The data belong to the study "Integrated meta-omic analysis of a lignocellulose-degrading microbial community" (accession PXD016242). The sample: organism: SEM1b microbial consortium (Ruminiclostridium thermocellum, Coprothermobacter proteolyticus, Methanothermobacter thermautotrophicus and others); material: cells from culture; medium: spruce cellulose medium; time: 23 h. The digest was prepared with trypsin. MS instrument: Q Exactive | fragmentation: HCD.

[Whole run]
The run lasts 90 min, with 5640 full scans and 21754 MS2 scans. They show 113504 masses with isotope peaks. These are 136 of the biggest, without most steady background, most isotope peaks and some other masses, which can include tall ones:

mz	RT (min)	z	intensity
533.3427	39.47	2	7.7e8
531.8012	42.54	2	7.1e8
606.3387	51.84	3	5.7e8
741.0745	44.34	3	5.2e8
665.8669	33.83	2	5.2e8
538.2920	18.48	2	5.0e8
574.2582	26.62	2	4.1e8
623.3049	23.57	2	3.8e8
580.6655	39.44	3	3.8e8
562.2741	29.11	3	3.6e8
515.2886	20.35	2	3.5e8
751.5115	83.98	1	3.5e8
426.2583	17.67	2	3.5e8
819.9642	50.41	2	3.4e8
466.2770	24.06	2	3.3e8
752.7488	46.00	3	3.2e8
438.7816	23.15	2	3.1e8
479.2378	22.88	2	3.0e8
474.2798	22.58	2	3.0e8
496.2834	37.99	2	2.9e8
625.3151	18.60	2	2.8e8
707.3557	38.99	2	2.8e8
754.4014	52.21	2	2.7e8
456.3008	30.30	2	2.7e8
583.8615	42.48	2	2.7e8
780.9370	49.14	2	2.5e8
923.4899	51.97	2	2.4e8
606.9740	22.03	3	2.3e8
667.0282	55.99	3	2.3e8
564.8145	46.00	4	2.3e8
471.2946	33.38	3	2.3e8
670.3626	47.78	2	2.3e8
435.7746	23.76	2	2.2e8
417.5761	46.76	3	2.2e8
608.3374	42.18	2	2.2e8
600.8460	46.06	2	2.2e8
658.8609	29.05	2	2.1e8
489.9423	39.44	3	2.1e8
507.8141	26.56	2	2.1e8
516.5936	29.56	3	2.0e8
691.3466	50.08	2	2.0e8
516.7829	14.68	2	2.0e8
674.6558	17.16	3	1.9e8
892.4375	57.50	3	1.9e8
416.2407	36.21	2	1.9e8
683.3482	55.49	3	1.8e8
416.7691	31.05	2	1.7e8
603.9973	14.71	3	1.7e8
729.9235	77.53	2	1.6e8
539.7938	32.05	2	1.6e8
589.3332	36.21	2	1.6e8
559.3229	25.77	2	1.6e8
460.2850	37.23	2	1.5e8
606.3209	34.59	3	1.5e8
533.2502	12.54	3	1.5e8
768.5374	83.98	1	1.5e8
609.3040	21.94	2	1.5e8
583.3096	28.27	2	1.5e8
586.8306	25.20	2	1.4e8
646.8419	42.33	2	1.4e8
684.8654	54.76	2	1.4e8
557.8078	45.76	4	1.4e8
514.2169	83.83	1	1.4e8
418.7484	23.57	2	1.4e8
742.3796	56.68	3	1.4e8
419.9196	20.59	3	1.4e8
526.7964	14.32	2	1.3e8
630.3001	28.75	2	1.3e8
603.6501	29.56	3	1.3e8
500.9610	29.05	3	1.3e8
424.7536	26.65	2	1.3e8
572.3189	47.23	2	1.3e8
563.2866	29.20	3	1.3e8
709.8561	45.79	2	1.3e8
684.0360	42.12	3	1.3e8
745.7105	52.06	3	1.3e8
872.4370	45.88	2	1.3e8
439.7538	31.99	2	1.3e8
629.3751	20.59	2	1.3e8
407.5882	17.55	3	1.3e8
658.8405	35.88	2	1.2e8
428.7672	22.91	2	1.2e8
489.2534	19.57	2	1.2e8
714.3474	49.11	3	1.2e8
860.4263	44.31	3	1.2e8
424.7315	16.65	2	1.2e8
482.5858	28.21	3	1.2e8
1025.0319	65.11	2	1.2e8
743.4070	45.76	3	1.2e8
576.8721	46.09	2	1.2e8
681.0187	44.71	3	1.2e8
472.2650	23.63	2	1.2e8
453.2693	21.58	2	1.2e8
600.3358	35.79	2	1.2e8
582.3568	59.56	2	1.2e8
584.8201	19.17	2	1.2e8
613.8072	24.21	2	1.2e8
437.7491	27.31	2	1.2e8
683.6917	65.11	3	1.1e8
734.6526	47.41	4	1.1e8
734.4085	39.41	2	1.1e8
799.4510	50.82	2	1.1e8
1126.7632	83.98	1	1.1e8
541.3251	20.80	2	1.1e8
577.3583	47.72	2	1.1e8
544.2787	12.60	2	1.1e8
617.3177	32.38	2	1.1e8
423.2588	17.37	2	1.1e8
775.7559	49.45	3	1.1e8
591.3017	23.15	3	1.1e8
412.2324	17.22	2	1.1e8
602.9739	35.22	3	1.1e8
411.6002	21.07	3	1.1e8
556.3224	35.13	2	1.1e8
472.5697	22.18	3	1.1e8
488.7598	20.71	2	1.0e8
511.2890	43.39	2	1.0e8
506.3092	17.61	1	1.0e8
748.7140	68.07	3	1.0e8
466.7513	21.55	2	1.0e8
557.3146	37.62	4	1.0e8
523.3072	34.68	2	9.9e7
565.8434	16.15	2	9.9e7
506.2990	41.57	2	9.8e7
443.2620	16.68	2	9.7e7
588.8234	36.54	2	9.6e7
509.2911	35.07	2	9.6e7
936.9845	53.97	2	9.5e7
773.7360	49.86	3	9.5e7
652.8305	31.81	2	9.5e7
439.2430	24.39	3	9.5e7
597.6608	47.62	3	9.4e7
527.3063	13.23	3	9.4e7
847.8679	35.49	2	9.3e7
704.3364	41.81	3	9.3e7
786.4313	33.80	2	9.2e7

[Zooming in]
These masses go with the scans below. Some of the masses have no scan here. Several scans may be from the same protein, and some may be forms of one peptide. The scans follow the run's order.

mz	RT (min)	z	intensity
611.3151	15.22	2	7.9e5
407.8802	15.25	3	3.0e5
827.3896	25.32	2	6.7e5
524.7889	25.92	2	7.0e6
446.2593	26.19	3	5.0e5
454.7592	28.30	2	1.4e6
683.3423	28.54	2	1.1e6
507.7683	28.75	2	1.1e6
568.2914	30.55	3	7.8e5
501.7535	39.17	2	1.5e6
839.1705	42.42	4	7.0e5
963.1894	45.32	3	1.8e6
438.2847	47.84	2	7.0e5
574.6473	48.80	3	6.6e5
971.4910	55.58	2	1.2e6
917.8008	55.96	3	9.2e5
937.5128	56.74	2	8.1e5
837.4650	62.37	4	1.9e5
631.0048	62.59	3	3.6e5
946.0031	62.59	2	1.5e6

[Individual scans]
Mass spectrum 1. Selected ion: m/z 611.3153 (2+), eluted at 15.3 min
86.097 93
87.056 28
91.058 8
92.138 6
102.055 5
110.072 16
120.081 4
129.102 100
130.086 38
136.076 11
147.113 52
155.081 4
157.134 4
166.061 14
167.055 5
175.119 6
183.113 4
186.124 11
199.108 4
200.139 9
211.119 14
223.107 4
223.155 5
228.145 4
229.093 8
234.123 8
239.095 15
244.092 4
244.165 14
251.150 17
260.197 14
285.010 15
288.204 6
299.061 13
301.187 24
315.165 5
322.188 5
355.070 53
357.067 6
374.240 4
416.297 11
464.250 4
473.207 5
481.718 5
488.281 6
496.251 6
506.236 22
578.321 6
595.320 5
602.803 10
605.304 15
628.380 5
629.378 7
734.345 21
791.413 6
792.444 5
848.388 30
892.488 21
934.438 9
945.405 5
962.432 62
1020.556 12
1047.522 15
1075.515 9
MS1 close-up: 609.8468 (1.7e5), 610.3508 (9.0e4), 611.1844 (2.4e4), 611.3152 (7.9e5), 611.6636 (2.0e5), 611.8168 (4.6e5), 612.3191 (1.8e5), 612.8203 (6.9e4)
Candidates, best first:
#1 ARYDVENNIK (99%)
Ion assignments: {"86.097": "immonium L/I", "87.056": "immonium N", "102.055": "immonium E", "129.102": "y1-H2O+", "130.086": "y1-NH3+", "136.076": "immonium Y", "147.113": "y1+", "211.119": "b2-NH3+", "228.145": "b2+", "229.093": "internal NN", "244.092": "internal EN", "260.197": "y2+", "374.240": "y3+", "473.207": "b8-NH3++", "481.718": "b8++", "488.281": "y4+", "506.236": "b4+", "602.803": "precursor-NH3++", "605.304": "b5+", "734.345": "b6+", "848.388": "b7+", "934.438": "a8+", "945.405": "b8-NH3+", "962.432": "b8+", "1047.522": "a9+", "1075.515": "b9+"}
Probable co-eluting peptide: IHASSGTTGKPTVVGYTR, 3+, precursor 611.33. Ions: y1+ 175.119, b2+ 251.150, b3+ 322.188, b5+ 496.251, y5+ 595.320, y8+ 892.488

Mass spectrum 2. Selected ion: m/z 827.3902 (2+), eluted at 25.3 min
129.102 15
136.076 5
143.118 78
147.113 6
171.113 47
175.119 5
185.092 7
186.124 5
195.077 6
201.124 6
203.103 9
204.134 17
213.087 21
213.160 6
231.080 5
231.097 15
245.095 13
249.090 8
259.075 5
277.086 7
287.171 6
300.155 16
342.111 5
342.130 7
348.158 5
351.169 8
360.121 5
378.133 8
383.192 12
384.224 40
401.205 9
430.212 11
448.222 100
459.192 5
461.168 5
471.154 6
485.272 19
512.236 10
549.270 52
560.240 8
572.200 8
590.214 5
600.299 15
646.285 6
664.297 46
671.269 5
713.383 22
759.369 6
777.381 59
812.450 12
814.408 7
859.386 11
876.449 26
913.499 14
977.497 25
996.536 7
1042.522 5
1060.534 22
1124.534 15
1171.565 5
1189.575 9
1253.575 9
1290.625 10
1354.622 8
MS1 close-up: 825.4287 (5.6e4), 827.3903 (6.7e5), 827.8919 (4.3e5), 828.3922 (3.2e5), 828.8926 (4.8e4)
Candidates, best first:
#1 GIETEM[+15.9949]TVIDTPM[+15.9949]GK (99%)
Ion assignments: {"129.102": "y1-H2O+", "143.118": "a2+", "147.113": "y1+", "171.113": "b2+", "186.124": "y2-H2O+", "201.124": "internal TV", "203.103": "internal ET-CO", "204.134": "y2+", "213.087": "internal ET-H2O", "213.160": "internal VI", "231.080": "internal M[+15.9949]T-H2O", "231.097": "internal ET", "245.095": "internal PM[+15.9949]", "249.090": "internal M[+15.9949]T", "259.075": "internal EM[+15.9949]-H2O", "277.086": "internal EM[+15.9949]", "287.171": "y3-CH4SO+", "300.155": "b3+", "348.158": "internal M[+15.9949]TV", "351.169": "y3+", "360.121": "internal TEM[+15.9949]-H2O", "378.133": "internal TEM[+15.9949]", "383.192": "b4-H2O+", "384.224": "y4-CH4SO+", "401.205": "b4+", "430.212": "y8-NH3++", "448.222": "y4+", "461.168": "internal DTPM[+15.9949]", "485.272": "y5-CH4SO+", "512.236": "b5-H2O+", "549.270": "y5+", "600.299": "y6-CH4SO+", "646.285": "y6-H2O+", "664.297": "y6+", "713.383": "y7-CH4SO+", "759.369": "y7-H2O+", "777.381": "y7+", "812.450": "y8-CH4SO+", "859.386": "b8-H2O+", "876.449": "y8+", "913.499": "y9-CH4SO+", "977.497": "y9+", "1060.534": "y10-CH4SO+", "1124.534": "y10+", "1189.575": "y11-CH4SO+", "1253.575": "y11+", "1290.625": "y12-CH4SO+", "1354.622": "y12+"}

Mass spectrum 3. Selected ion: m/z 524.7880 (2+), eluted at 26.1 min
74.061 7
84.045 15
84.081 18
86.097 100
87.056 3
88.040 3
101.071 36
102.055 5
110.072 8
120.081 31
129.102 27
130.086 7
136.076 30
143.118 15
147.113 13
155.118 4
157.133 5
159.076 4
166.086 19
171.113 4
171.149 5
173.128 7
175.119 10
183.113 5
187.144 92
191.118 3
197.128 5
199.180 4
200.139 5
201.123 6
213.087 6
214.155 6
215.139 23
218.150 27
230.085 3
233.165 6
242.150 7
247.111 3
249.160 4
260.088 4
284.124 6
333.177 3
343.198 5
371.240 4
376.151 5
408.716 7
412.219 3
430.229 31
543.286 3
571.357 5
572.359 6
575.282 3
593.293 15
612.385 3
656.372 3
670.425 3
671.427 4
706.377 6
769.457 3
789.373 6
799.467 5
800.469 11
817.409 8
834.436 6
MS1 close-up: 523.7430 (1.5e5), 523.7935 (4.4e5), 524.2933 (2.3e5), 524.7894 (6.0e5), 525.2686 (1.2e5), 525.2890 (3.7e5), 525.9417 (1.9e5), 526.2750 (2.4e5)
Candidates, best first:
#1 TIQYLPADK (75%)
#2 TIQLYPADK (10%)
#3 TIQYLPDAK (10%)
Ion assignments under the best match: {"74.061": "a1+", "84.045": "immonium Q-NH3", "84.081": "immonium K-NH3", "86.097": "immonium L/I", "88.040": "immonium D", "101.071": "immonium Q", "129.102": "y1-H2O+", "130.086": "y1-NH3+", "136.076": "immonium Y", "147.113": "y1+", "187.144": "a2+", "197.128": "b2-H2O+", "214.155": "internal IQ-CO", "215.139": "b2+", "242.150": "internal IQ", "284.124": "internal PAD", "333.177": "y3+", "343.198": "b3+", "408.716": "y7-H2O++", "412.219": "y4-H2O+", "430.229": "y4+", "706.377": "y6+", "817.409": "y7-NH3+", "834.436": "y7+"}

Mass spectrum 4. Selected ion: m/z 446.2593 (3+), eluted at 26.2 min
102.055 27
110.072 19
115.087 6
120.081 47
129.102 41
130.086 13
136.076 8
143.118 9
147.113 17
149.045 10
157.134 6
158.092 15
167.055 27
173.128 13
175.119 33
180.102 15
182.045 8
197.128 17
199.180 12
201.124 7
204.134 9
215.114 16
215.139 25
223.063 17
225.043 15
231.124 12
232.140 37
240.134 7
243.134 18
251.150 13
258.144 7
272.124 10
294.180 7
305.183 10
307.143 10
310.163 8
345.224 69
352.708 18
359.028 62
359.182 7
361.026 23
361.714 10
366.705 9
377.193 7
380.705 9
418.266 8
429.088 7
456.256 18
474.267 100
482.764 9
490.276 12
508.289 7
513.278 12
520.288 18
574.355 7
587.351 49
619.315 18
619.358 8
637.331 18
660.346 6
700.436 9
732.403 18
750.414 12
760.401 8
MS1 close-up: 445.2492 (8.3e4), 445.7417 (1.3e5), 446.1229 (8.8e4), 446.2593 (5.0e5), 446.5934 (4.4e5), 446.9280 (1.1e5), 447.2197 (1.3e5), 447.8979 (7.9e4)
Candidates, best first:
#1 EKHLEILEIGR (99%)
Ion assignments: {"102.055": "a1+", "110.072": "immonium H", "158.092": "y1-NH3+", "175.119": "y1+", "215.114": "y2-NH3+", "215.139": "internal LE-CO", "232.140": "y2+", "240.134": "b2-H2O+", "243.134": "internal LE", "251.150": "internal HL", "258.144": "b2+", "294.180": "y5++", "310.163": "b5-H2O++", "345.224": "y3+", "366.705": "b6-H2O++", "377.193": "b3-H2O+", "456.256": "y4-H2O+", "474.267": "y4+", "490.276": "b4-H2O+", "508.289": "b4+", "587.351": "y5+", "619.315": "b5-H2O+", "637.331": "b5+", "700.436": "y6+", "732.403": "b6-H2O+", "750.414": "b6+"}
Probable co-eluting peptide: IRNEFTGVLTGK, 3+, precursor 445.59. Ions: y1+ 147.113, y2+ 204.134, y3+ 305.183, y4+ 418.266, b4+ 513.278, y6+ 574.355, b5+ 660.346

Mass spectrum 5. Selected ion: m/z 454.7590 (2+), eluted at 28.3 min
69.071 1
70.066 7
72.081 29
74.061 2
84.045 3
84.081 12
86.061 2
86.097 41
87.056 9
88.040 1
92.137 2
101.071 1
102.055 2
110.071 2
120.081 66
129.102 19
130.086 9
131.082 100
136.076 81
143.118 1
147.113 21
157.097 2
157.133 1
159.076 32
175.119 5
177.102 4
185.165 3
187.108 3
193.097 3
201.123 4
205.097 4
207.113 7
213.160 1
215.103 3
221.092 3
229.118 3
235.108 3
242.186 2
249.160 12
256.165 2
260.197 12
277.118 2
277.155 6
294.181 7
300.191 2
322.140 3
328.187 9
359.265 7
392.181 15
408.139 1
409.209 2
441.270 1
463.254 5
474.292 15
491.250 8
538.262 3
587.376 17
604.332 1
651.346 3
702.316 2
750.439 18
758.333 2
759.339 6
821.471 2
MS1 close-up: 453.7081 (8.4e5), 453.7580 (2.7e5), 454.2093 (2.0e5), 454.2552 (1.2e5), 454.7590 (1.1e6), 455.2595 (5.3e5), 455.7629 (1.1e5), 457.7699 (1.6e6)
Candidates, best first:
#1 SAYIDVIK (99%)
Ion assignments: {"72.081": "immonium V", "84.081": "immonium K-NH3", "86.097": "immonium L/I", "88.040": "immonium D", "129.102": "y1-H2O+", "130.086": "y1-NH3+", "131.082": "a2+", "136.076": "immonium Y", "147.113": "y1+", "159.076": "b2+", "185.165": "internal VI-CO", "187.108": "internal DV-CO", "201.123": "internal ID-CO", "207.113": "internal AY-CO", "213.160": "internal VI", "215.103": "internal DV", "229.118": "internal ID", "235.108": "internal AY", "242.186": "y2-H2O+", "249.160": "internal YI-CO", "260.197": "y2+", "277.155": "internal YI", "322.140": "b3+", "328.187": "internal IDV", "359.265": "y3+", "392.181": "internal YID", "441.270": "internal IDVI", "474.292": "y4+", "491.250": "internal YIDV", "587.376": "y5+", "750.439": "y6+", "821.471": "y7+"}

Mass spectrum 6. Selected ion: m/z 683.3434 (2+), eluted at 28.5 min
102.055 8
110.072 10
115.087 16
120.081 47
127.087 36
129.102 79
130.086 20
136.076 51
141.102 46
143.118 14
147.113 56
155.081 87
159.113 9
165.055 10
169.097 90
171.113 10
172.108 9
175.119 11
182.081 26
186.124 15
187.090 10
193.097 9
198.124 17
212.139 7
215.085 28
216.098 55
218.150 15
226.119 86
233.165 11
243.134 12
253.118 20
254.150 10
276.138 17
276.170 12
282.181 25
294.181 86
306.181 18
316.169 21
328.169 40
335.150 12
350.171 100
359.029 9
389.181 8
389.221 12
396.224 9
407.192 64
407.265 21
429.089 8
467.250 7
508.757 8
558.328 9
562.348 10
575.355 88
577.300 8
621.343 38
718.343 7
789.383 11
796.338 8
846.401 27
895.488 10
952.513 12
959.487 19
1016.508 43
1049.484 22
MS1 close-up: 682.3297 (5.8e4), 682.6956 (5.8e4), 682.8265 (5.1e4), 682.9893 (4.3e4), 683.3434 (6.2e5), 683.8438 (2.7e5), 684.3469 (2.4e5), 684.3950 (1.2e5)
Candidates, best first:
#1 M[+15.9949]KLEEAAGLGPAY (99%)
Ion assignments: {"102.055": "immonium E", "136.076": "immonium Y", "182.081": "y1+", "212.139": "b2-CH4SO+", "226.119": "internal GPA", "253.118": "y2+", "276.138": "b2+", "350.171": "y3+", "389.181": "y4-H2O+", "389.221": "b3+", "407.192": "y4+", "508.757": "b10++", "577.300": "y6+", "718.343": "b6+", "789.383": "b7+", "846.401": "b8+", "895.488": "b9-CH4SO+", "952.513": "b10-CH4SO+", "959.487": "b9+", "1016.508": "b10+"}

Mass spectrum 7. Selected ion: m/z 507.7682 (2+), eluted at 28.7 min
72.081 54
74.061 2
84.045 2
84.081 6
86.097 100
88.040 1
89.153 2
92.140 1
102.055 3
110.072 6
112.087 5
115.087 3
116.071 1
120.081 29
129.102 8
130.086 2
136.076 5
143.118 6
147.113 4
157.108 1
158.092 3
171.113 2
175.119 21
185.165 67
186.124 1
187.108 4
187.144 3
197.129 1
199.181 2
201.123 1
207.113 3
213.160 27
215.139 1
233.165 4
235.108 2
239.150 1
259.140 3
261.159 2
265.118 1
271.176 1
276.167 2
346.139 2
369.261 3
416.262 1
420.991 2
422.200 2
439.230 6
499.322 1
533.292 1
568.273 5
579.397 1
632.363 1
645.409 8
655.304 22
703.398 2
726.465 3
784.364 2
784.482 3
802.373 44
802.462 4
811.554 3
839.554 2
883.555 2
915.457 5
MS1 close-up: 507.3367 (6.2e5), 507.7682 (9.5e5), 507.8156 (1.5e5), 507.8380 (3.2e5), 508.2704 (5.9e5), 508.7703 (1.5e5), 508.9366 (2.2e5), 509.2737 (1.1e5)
Candidates, best first:
#1 VLFSEYTR (99%)
Ion assignments: {"72.081": "immonium V", "74.061": "immonium T", "84.045": "immonium E-H2O", "86.097": "immonium L/I", "102.055": "immonium E", "112.087": "immonium R-NH3", "120.081": "immonium F", "136.076": "immonium Y", "157.108": "y1-H2O+", "158.092": "y1-NH3+", "175.119": "y1+", "185.165": "a2+", "207.113": "internal FS-CO", "213.160": "b2+", "233.165": "internal LF-CO", "235.108": "internal FS", "259.140": "y2-NH3+", "261.159": "internal LF", "265.118": "internal YT", "276.167": "y2+", "422.200": "y3-NH3+", "439.230": "y3+", "568.273": "y4+", "655.304": "y5+", "784.364": "y6-H2O+", "802.373": "y6+", "915.457": "y7+"}

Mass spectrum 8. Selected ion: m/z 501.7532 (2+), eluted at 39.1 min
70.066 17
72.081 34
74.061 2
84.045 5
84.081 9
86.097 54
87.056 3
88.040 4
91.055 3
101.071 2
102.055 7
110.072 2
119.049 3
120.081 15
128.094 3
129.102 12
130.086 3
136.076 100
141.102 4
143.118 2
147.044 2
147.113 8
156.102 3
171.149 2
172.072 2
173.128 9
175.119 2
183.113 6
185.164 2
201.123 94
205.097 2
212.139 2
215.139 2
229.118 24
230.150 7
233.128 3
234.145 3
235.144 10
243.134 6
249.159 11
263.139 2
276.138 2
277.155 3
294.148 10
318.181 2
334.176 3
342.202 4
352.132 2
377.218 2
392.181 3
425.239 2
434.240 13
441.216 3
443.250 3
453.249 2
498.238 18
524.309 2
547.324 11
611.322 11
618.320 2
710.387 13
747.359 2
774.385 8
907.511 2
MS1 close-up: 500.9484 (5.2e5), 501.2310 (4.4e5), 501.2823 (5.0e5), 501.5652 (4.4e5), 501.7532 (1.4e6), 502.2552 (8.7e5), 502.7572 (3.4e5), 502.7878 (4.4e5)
Candidates, best first:
#1 DLYLGFM[+15.9949]K (99%)
Ion assignments: {"84.081": "immonium K-NH3", "86.097": "immonium L/I", "88.040": "a1+", "120.081": "immonium F", "129.102": "y1-H2O+", "130.086": "y1-NH3+", "136.076": "immonium Y", "147.113": "y1+", "201.123": "a2+", "205.097": "internal GF", "229.118": "b2+", "230.150": "y2-CH4SO+", "249.159": "internal LY-CO", "276.138": "y2-H2O+", "277.155": "internal LY", "294.148": "y2+", "318.181": "internal LGF", "334.176": "internal YLG", "352.132": "internal GFM[+15.9949]", "377.218": "y3-CH4SO+", "392.181": "b3+", "434.240": "y4-CH4SO+", "441.216": "y3+", "498.238": "y4+", "547.324": "y5-CH4SO+", "611.322": "y5+", "710.387": "y6-CH4SO+", "774.385": "y6+"}

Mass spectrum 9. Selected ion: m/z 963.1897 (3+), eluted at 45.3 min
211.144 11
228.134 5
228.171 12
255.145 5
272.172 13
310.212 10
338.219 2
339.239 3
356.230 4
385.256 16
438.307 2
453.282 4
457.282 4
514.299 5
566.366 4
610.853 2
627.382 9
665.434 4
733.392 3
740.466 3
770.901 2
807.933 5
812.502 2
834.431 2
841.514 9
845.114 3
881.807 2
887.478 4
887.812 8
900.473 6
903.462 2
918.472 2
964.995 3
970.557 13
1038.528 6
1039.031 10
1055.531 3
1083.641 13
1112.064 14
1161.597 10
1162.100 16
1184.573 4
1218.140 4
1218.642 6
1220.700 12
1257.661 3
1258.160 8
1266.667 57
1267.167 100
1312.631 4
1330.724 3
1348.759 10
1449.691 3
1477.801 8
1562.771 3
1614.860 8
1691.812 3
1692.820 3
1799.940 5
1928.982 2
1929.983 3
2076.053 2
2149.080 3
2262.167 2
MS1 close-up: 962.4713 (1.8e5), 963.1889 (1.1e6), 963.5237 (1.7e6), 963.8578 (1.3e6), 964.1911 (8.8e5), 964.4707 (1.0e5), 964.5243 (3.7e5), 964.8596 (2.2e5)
Candidates, best first: none found

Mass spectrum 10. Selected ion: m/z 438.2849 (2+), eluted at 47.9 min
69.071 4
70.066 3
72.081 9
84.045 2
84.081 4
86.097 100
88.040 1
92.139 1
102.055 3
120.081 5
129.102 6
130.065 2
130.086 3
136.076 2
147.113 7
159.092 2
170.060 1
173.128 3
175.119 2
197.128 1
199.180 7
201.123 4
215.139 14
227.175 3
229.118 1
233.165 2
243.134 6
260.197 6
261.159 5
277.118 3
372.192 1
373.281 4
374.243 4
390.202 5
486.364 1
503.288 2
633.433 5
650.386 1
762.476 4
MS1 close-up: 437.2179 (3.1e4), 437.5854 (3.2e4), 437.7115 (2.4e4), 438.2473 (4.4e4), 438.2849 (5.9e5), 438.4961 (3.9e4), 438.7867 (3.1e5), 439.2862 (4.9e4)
Candidates, best first:
#1 IEFLLLK (99%)
Ion assignments: {"84.045": "immonium E-H2O", "84.081": "immonium K-NH3", "86.097": "immonium L/I", "102.055": "immonium E", "120.081": "immonium F", "129.102": "y1-H2O+", "130.086": "y1-NH3+", "147.113": "y1+", "199.180": "internal LL-CO", "215.139": "a2+", "227.175": "internal LL", "233.165": "internal FL-CO", "243.134": "b2+", "260.197": "y2+", "261.159": "internal FL", "277.118": "internal EF", "372.192": "b3-H2O+", "373.281": "y3+", "374.243": "internal FLL", "390.202": "b3+", "486.364": "y4+", "503.288": "b4+", "633.433": "y5+", "762.476": "y6+"}

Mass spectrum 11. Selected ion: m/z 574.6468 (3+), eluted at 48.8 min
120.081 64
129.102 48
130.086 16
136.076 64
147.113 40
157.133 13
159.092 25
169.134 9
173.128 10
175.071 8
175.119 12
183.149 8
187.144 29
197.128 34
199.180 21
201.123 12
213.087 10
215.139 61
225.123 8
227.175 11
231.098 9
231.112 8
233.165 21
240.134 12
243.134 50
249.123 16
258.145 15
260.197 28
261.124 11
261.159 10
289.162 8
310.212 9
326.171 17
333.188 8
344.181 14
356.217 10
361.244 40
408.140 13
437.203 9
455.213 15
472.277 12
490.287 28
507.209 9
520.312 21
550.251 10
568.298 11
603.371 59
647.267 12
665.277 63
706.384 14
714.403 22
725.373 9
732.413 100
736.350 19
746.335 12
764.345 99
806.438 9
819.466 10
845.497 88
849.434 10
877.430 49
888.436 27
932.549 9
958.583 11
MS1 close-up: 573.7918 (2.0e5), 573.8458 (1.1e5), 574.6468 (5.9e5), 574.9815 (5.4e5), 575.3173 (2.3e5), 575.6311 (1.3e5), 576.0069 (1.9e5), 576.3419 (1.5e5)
Candidates, best first:
#1 KEYEDVLLEIETLK (99%)
Ion assignments: {"129.102": "y1-H2O+", "130.086": "y1-NH3+", "136.076": "immonium Y", "147.113": "y1+", "187.144": "internal TL-CO", "197.128": "internal TL-H2O", "199.180": "internal LL-CO", "213.087": "internal ET-H2O", "215.139": "internal TL", "225.123": "internal LE-H2O", "227.175": "internal LL", "231.098": "internal ET", "240.134": "b2-H2O+", "243.134": "internal LE", "258.145": "b2+", "260.197": "y2+", "326.171": "internal IET-H2O", "344.181": "internal IET", "356.217": "internal LLE", "361.244": "y3+", "408.140": "internal YED", "472.277": "y4-H2O+", "490.287": "y4+", "507.209": "internal YEDV", "550.251": "b4+", "603.371": "y5+", "647.267": "b5-H2O+", "665.277": "b5+", "714.403": "y6-H2O+", "732.413": "y6+", "736.350": "a6+", "746.335": "b6-H2O+", "764.345": "b6+", "845.497": "y7+", "849.434": "a7+", "877.430": "b7+", "958.583": "y8+"}

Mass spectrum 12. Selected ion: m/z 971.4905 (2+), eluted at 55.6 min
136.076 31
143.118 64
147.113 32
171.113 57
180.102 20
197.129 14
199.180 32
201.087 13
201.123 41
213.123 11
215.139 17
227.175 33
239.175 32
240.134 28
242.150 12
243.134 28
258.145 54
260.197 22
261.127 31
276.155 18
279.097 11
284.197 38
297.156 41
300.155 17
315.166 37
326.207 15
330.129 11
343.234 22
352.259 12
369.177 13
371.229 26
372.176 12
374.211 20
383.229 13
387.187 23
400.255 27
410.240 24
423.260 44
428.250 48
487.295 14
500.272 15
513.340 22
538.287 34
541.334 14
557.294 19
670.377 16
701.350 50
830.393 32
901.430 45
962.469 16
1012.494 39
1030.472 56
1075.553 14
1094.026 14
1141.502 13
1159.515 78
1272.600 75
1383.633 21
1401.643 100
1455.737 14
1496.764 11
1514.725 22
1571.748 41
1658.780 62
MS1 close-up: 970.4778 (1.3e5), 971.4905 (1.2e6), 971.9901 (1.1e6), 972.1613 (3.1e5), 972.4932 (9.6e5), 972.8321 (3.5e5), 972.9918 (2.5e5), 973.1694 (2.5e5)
Candidates, best first:
#1 GLISGIELEEAEYDYLK (99%)
Ion assignments: {"136.076": "immonium Y", "143.118": "a2+", "147.113": "y1+", "171.113": "b2+", "199.180": "internal LI-CO", "201.087": "internal EA", "201.123": "internal IS", "215.139": "internal IE-CO", "227.175": "internal LI", "240.134": "internal ISG-H2O", "243.134": "internal IE", "258.145": "internal ISG", "260.197": "y2+", "279.097": "internal YD", "284.197": "b3+", "300.155": "internal GIE", "330.129": "internal EEA", "343.234": "a4+", "371.229": "b4+", "372.176": "internal ELE", "387.187": "internal SGIE", "400.255": "a5+", "410.240": "b5-H2O+", "423.260": "y3+", "428.250": "b5+", "513.340": "a6+", "538.287": "y4+", "541.334": "b6+", "670.377": "b7+", "701.350": "y5+", "830.393": "y6+", "901.430": "y7+", "1030.472": "y8+", "1141.502": "y9-H2O+", "1159.515": "y9+", "1272.600": "y10+", "1383.633": "y11-H2O+", "1401.643": "y11+", "1514.725": "y12+", "1571.748": "y13+", "1658.780": "y14+"}

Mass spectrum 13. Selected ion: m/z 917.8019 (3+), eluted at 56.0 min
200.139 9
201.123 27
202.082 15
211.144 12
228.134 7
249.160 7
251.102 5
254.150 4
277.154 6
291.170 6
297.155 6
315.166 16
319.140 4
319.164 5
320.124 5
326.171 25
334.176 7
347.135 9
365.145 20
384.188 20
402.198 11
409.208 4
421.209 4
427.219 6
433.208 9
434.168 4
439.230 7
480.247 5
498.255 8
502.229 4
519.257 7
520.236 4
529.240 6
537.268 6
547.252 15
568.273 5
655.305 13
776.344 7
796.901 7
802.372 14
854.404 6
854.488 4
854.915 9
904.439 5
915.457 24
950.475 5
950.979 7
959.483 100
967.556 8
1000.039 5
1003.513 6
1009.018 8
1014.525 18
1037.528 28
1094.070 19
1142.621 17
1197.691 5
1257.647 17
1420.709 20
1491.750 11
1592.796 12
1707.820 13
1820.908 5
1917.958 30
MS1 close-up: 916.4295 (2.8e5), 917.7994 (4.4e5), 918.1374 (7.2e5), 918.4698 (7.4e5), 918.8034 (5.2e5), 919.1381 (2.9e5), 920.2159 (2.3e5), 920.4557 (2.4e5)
Against scan 7, the neutral mass is about 1736.86 Da heavier. The peaks in common include that scan's y3+, y4+, y5+, y6+ and y7+.
Candidates, best first:
#1 SINSYIGVPIDTAYDKVLFSEYTR (99%)
Ion assignments: {"200.139": "internal IN-CO", "201.123": "b2+", "202.082": "internal NS", "211.144": "internal PI", "228.134": "internal IN", "249.160": "internal YI-CO", "251.102": "internal SY", "254.150": "internal GVP", "277.154": "internal YI", "297.155": "b3-H2O+", "315.166": "b3+", "326.171": "internal PID", "334.176": "internal YIG", "347.135": "internal NSY-H2O", "365.145": "internal NSY", "384.188": "b4-H2O+", "402.198": "b4+", "421.209": "internal SYIG", "427.219": "internal PIDT", "439.230": "y3+", "498.255": "internal PIDTA", "547.252": "b5-H2O+", "568.273": "y4+", "655.305": "y5+", "796.901": "y13++", "802.372": "y6+", "915.457": "y7+", "950.475": "y16-H2O++", "950.979": "y16-H2O++ 13C", "959.483": "y16++", "1009.018": "y17++", "1014.525": "y8+", "1037.528": "y18++", "1094.070": "y19++", "1142.621": "y9+", "1257.647": "y10+", "1420.709": "y11+", "1491.750": "y12+", "1592.796": "y13+", "1707.820": "y14+", "1820.908": "y15+", "1917.958": "y16+"}

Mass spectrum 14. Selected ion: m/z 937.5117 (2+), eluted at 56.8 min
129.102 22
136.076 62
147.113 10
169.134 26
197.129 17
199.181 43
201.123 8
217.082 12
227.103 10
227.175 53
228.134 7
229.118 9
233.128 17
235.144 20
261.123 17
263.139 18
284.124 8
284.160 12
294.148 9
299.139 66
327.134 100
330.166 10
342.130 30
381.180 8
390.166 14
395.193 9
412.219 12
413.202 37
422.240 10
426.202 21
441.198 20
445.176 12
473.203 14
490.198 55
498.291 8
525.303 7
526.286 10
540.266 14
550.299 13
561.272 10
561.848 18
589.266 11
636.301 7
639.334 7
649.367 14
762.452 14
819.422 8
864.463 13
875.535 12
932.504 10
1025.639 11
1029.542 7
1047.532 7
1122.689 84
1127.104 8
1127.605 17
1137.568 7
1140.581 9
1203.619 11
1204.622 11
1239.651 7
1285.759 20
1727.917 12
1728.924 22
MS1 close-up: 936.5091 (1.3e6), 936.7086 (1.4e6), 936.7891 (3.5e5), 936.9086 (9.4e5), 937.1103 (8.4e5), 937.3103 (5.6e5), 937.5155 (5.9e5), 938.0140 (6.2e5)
Candidates, best first:
#1 YYYVYPPNIQVLLTK (90%)
Ion assignments: {"129.102": "y1-H2O+", "136.076": "immonium Y", "147.113": "y1+", "299.139": "a2+", "327.134": "b2+", "422.240": "internal PPNI", "426.202": "internal YYV", "490.198": "b3+", "550.299": "internal PPNIQ", "561.272": "a4+", "561.848": "y10++", "589.266": "b4+", "649.367": "internal PPNIQV", "1025.639": "y9+", "1122.689": "y10+", "1285.759": "y11+", "1727.917": "b14+", "1728.924": "b14+ 13C"}

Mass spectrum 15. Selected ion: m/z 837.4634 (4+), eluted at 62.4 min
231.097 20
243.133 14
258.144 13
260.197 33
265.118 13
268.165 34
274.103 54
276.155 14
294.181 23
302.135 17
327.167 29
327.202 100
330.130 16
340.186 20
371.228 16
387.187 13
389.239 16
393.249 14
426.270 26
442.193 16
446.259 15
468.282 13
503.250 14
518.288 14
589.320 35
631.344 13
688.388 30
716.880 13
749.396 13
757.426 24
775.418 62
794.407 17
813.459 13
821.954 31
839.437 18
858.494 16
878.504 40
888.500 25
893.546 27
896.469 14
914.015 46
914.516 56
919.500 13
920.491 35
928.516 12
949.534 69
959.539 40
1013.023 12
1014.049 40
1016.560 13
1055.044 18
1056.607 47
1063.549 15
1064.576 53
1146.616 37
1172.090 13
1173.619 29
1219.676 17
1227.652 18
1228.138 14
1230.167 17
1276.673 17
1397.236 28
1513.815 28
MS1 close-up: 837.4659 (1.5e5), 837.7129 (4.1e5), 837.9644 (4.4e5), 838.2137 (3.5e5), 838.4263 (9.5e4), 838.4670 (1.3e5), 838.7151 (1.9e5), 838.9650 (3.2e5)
Candidates, best first:
#1 NLVVKPLEYYTEAALENRLEIISVAEEIK (99%)
Ion assignments: {"231.097": "internal TE", "243.133": "internal LE", "258.144": "internal SVA", "260.197": "y2+", "265.118": "internal YT", "302.135": "internal TEA", "327.202": "b3+", "330.130": "internal AEE", "340.186": "internal PLE", "371.228": "y3-H2O+", "387.187": "internal SVAE", "389.239": "y3+", "426.270": "b4+", "468.282": "internal KPLE", "503.250": "internal PLEY", "518.288": "y4+", "589.320": "y5+", "688.388": "y6+", "716.880": "b12-NH3++", "757.426": "y13++", "775.418": "y7+", "821.954": "y14++", "878.504": "y15++", "888.500": "y8+", "893.546": "b8+", "914.015": "y16++", "914.516": "y16++ 13C", "949.534": "y17++", "1014.049": "y18++", "1056.607": "b9+", "1064.576": "y19++", "1173.619": "b20++", "1219.676": "b10+", "1227.652": "y21++", "1230.167": "b21++", "1397.236": "y24++"}

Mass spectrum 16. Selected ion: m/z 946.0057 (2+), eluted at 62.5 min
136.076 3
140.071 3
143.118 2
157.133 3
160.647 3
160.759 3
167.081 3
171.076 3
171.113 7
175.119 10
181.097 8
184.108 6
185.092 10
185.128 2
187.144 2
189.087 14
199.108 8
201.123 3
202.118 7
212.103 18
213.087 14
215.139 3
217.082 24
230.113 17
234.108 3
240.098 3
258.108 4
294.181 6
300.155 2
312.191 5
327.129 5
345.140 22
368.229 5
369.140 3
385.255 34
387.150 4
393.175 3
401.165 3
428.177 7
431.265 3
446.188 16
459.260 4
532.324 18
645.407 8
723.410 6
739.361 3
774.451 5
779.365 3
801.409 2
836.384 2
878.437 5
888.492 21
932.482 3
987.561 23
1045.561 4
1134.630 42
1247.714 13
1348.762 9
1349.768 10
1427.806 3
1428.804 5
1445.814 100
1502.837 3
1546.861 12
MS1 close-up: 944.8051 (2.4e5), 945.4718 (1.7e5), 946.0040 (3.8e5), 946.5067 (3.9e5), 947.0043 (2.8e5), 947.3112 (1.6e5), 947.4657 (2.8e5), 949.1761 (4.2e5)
Candidates, best first:
#1 SEQTPTLFVNELFPIR (75%)
#2 anything else (25%)
Ion assignments: {"171.113": "internal TP-CO", "175.119": "y1+", "181.097": "internal TP-H2O", "187.144": "internal TL-CO", "189.087": "a2+", "199.108": "internal TP", "202.118": "internal QT-CO", "212.103": "internal QT-H2O", "215.139": "internal TL", "217.082": "b2+", "230.113": "internal QT", "240.098": "internal EQ-H2O", "258.108": "internal EQ", "294.181": "internal PTL-H2O", "300.155": "internal TPT", "312.191": "internal PTL", "327.129": "b3-H2O+", "345.140": "b3+", "368.229": "y3-NH3+", "385.255": "y3+", "428.177": "b4-H2O+", "446.188": "b4+", "459.260": "internal PTLF", "532.324": "y4+", "645.407": "y5+", "723.410": "y12++", "739.361": "b7-H2O+", "774.451": "y6+", "888.492": "y7+", "987.561": "y8+", "1134.630": "y9+", "1247.714": "y10+", "1348.762": "y11+", "1349.768": "y11+ 13C", "1427.806": "y12-H2O+", "1428.804": "y12-H2O+ 13C", "1445.814": "y12+", "1546.861": "y13+"}

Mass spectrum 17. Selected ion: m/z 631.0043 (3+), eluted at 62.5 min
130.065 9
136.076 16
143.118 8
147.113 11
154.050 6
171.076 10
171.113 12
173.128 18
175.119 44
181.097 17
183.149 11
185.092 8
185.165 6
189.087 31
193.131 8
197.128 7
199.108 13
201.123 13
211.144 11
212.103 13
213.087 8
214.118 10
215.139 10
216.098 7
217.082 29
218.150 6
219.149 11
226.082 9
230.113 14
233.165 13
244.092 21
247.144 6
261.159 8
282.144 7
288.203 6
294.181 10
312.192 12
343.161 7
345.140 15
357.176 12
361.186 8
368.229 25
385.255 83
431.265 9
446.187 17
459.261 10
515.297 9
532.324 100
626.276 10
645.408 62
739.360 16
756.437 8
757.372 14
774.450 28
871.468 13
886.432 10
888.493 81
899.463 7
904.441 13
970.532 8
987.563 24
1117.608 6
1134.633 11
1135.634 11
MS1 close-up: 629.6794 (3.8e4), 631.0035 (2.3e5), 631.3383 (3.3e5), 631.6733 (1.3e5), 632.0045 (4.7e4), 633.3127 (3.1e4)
Candidates, best first:
#1 SEQTPTLFVNELFPIR (75%)
#2 anything else (25%)
Ion assignments: {"171.113": "internal TP-CO", "175.119": "y1+", "181.097": "internal TP-H2O", "183.149": "internal PI-CO", "189.087": "a2+", "193.131": "y3++", "197.128": "internal TL-H2O", "199.108": "internal TP", "211.144": "internal PI", "212.103": "internal QT-H2O", "214.118": "internal VN", "215.139": "internal TL", "216.098": "internal NE-CO", "217.082": "b2+", "219.149": "internal FV-CO", "226.082": "internal NE-H2O", "230.113": "internal QT", "233.165": "internal LF-CO", "244.092": "internal NE", "247.144": "internal FV", "261.159": "internal LF", "288.203": "y2+", "294.181": "internal PTL-H2O", "312.192": "internal PTL", "343.161": "internal VNE", "345.140": "b3+", "357.176": "internal NEL", "361.186": "internal FVN", "368.229": "y3-NH3+", "385.255": "y3+", "446.187": "b4+", "459.261": "internal PTLF", "515.297": "y4-NH3+", "532.324": "y4+", "626.276": "b6-H2O+", "645.408": "y5+", "739.360": "b7-H2O+", "756.437": "y6-H2O+", "757.372": "b7+", "774.450": "y6+", "871.468": "y7-NH3+", "886.432": "b8-H2O+", "888.493": "y7+", "904.441": "b8+", "970.532": "y8-NH3+", "987.563": "y8+", "1117.608": "y9-NH3+", "1134.633": "y9+", "1135.634": "y9+ 13C"}

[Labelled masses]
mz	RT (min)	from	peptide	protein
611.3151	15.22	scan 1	ARYDVENNIK	TolC family protein (A3DGA7)
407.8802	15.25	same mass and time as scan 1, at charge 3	ARYDVENNIK	TolC family protein (A3DGA7)
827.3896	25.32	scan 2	GIETEM[+15.9949]TVIDTPM[+15.9949]GK	TolC family protein (A3DGA7)
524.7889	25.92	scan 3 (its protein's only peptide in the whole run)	TIQYLPADK (uncertain)	relA, if the peptide is right (rests on one peptide)
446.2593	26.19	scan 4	EKHLEILEIGR	TolC family protein (A3DGA7)
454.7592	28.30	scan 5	SAYIDVIK	TolC family protein (A3DGA7)
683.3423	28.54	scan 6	M[+15.9949]KLEEAAGLGPAY	TolC family protein (A3DGA7)
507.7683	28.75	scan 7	VLFSEYTR	TolC family protein (A3DGA7)
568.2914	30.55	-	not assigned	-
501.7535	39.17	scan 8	DLYLGFM[+15.9949]K	TolC family protein (A3DGA7)
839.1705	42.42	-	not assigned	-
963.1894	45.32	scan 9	not assigned	-
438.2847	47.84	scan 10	IEFLLLK	queA
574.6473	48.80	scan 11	KEYEDVLLEIETLK	TolC family protein (A3DGA7)
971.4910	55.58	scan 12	GLISGIELEEAEYDYLK	TolC family protein (A3DGA7)
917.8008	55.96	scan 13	SINSYIGVPIDTAYDKVLFSEYTR	TolC family protein (A3DGA7)
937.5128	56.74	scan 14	YYYVYPPNIQVLLTK	TolC family protein (A3DGA7)
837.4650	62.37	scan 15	NLVVKPLEYYTEAALENRLEIISVAEEIK	TolC family protein (A3DGA7)
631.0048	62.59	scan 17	SEQTPTLFVNELFPIR (uncertain)	-
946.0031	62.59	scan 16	SEQTPTLFVNELFPIR (uncertain)	-

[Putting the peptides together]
- Scans 1, 2, 4, 5, 6, 7, 8, 11, 12, 13, 14 and 15: 12 peptides of TolC family protein (Cthe_1765, A3DGA7, Acetivibrio thermocellus). These scans cover residues 66-95, 128-135, 164-180, 198-250, 253-263, 273-286, 292-309 and 371-383 of its 383 residues.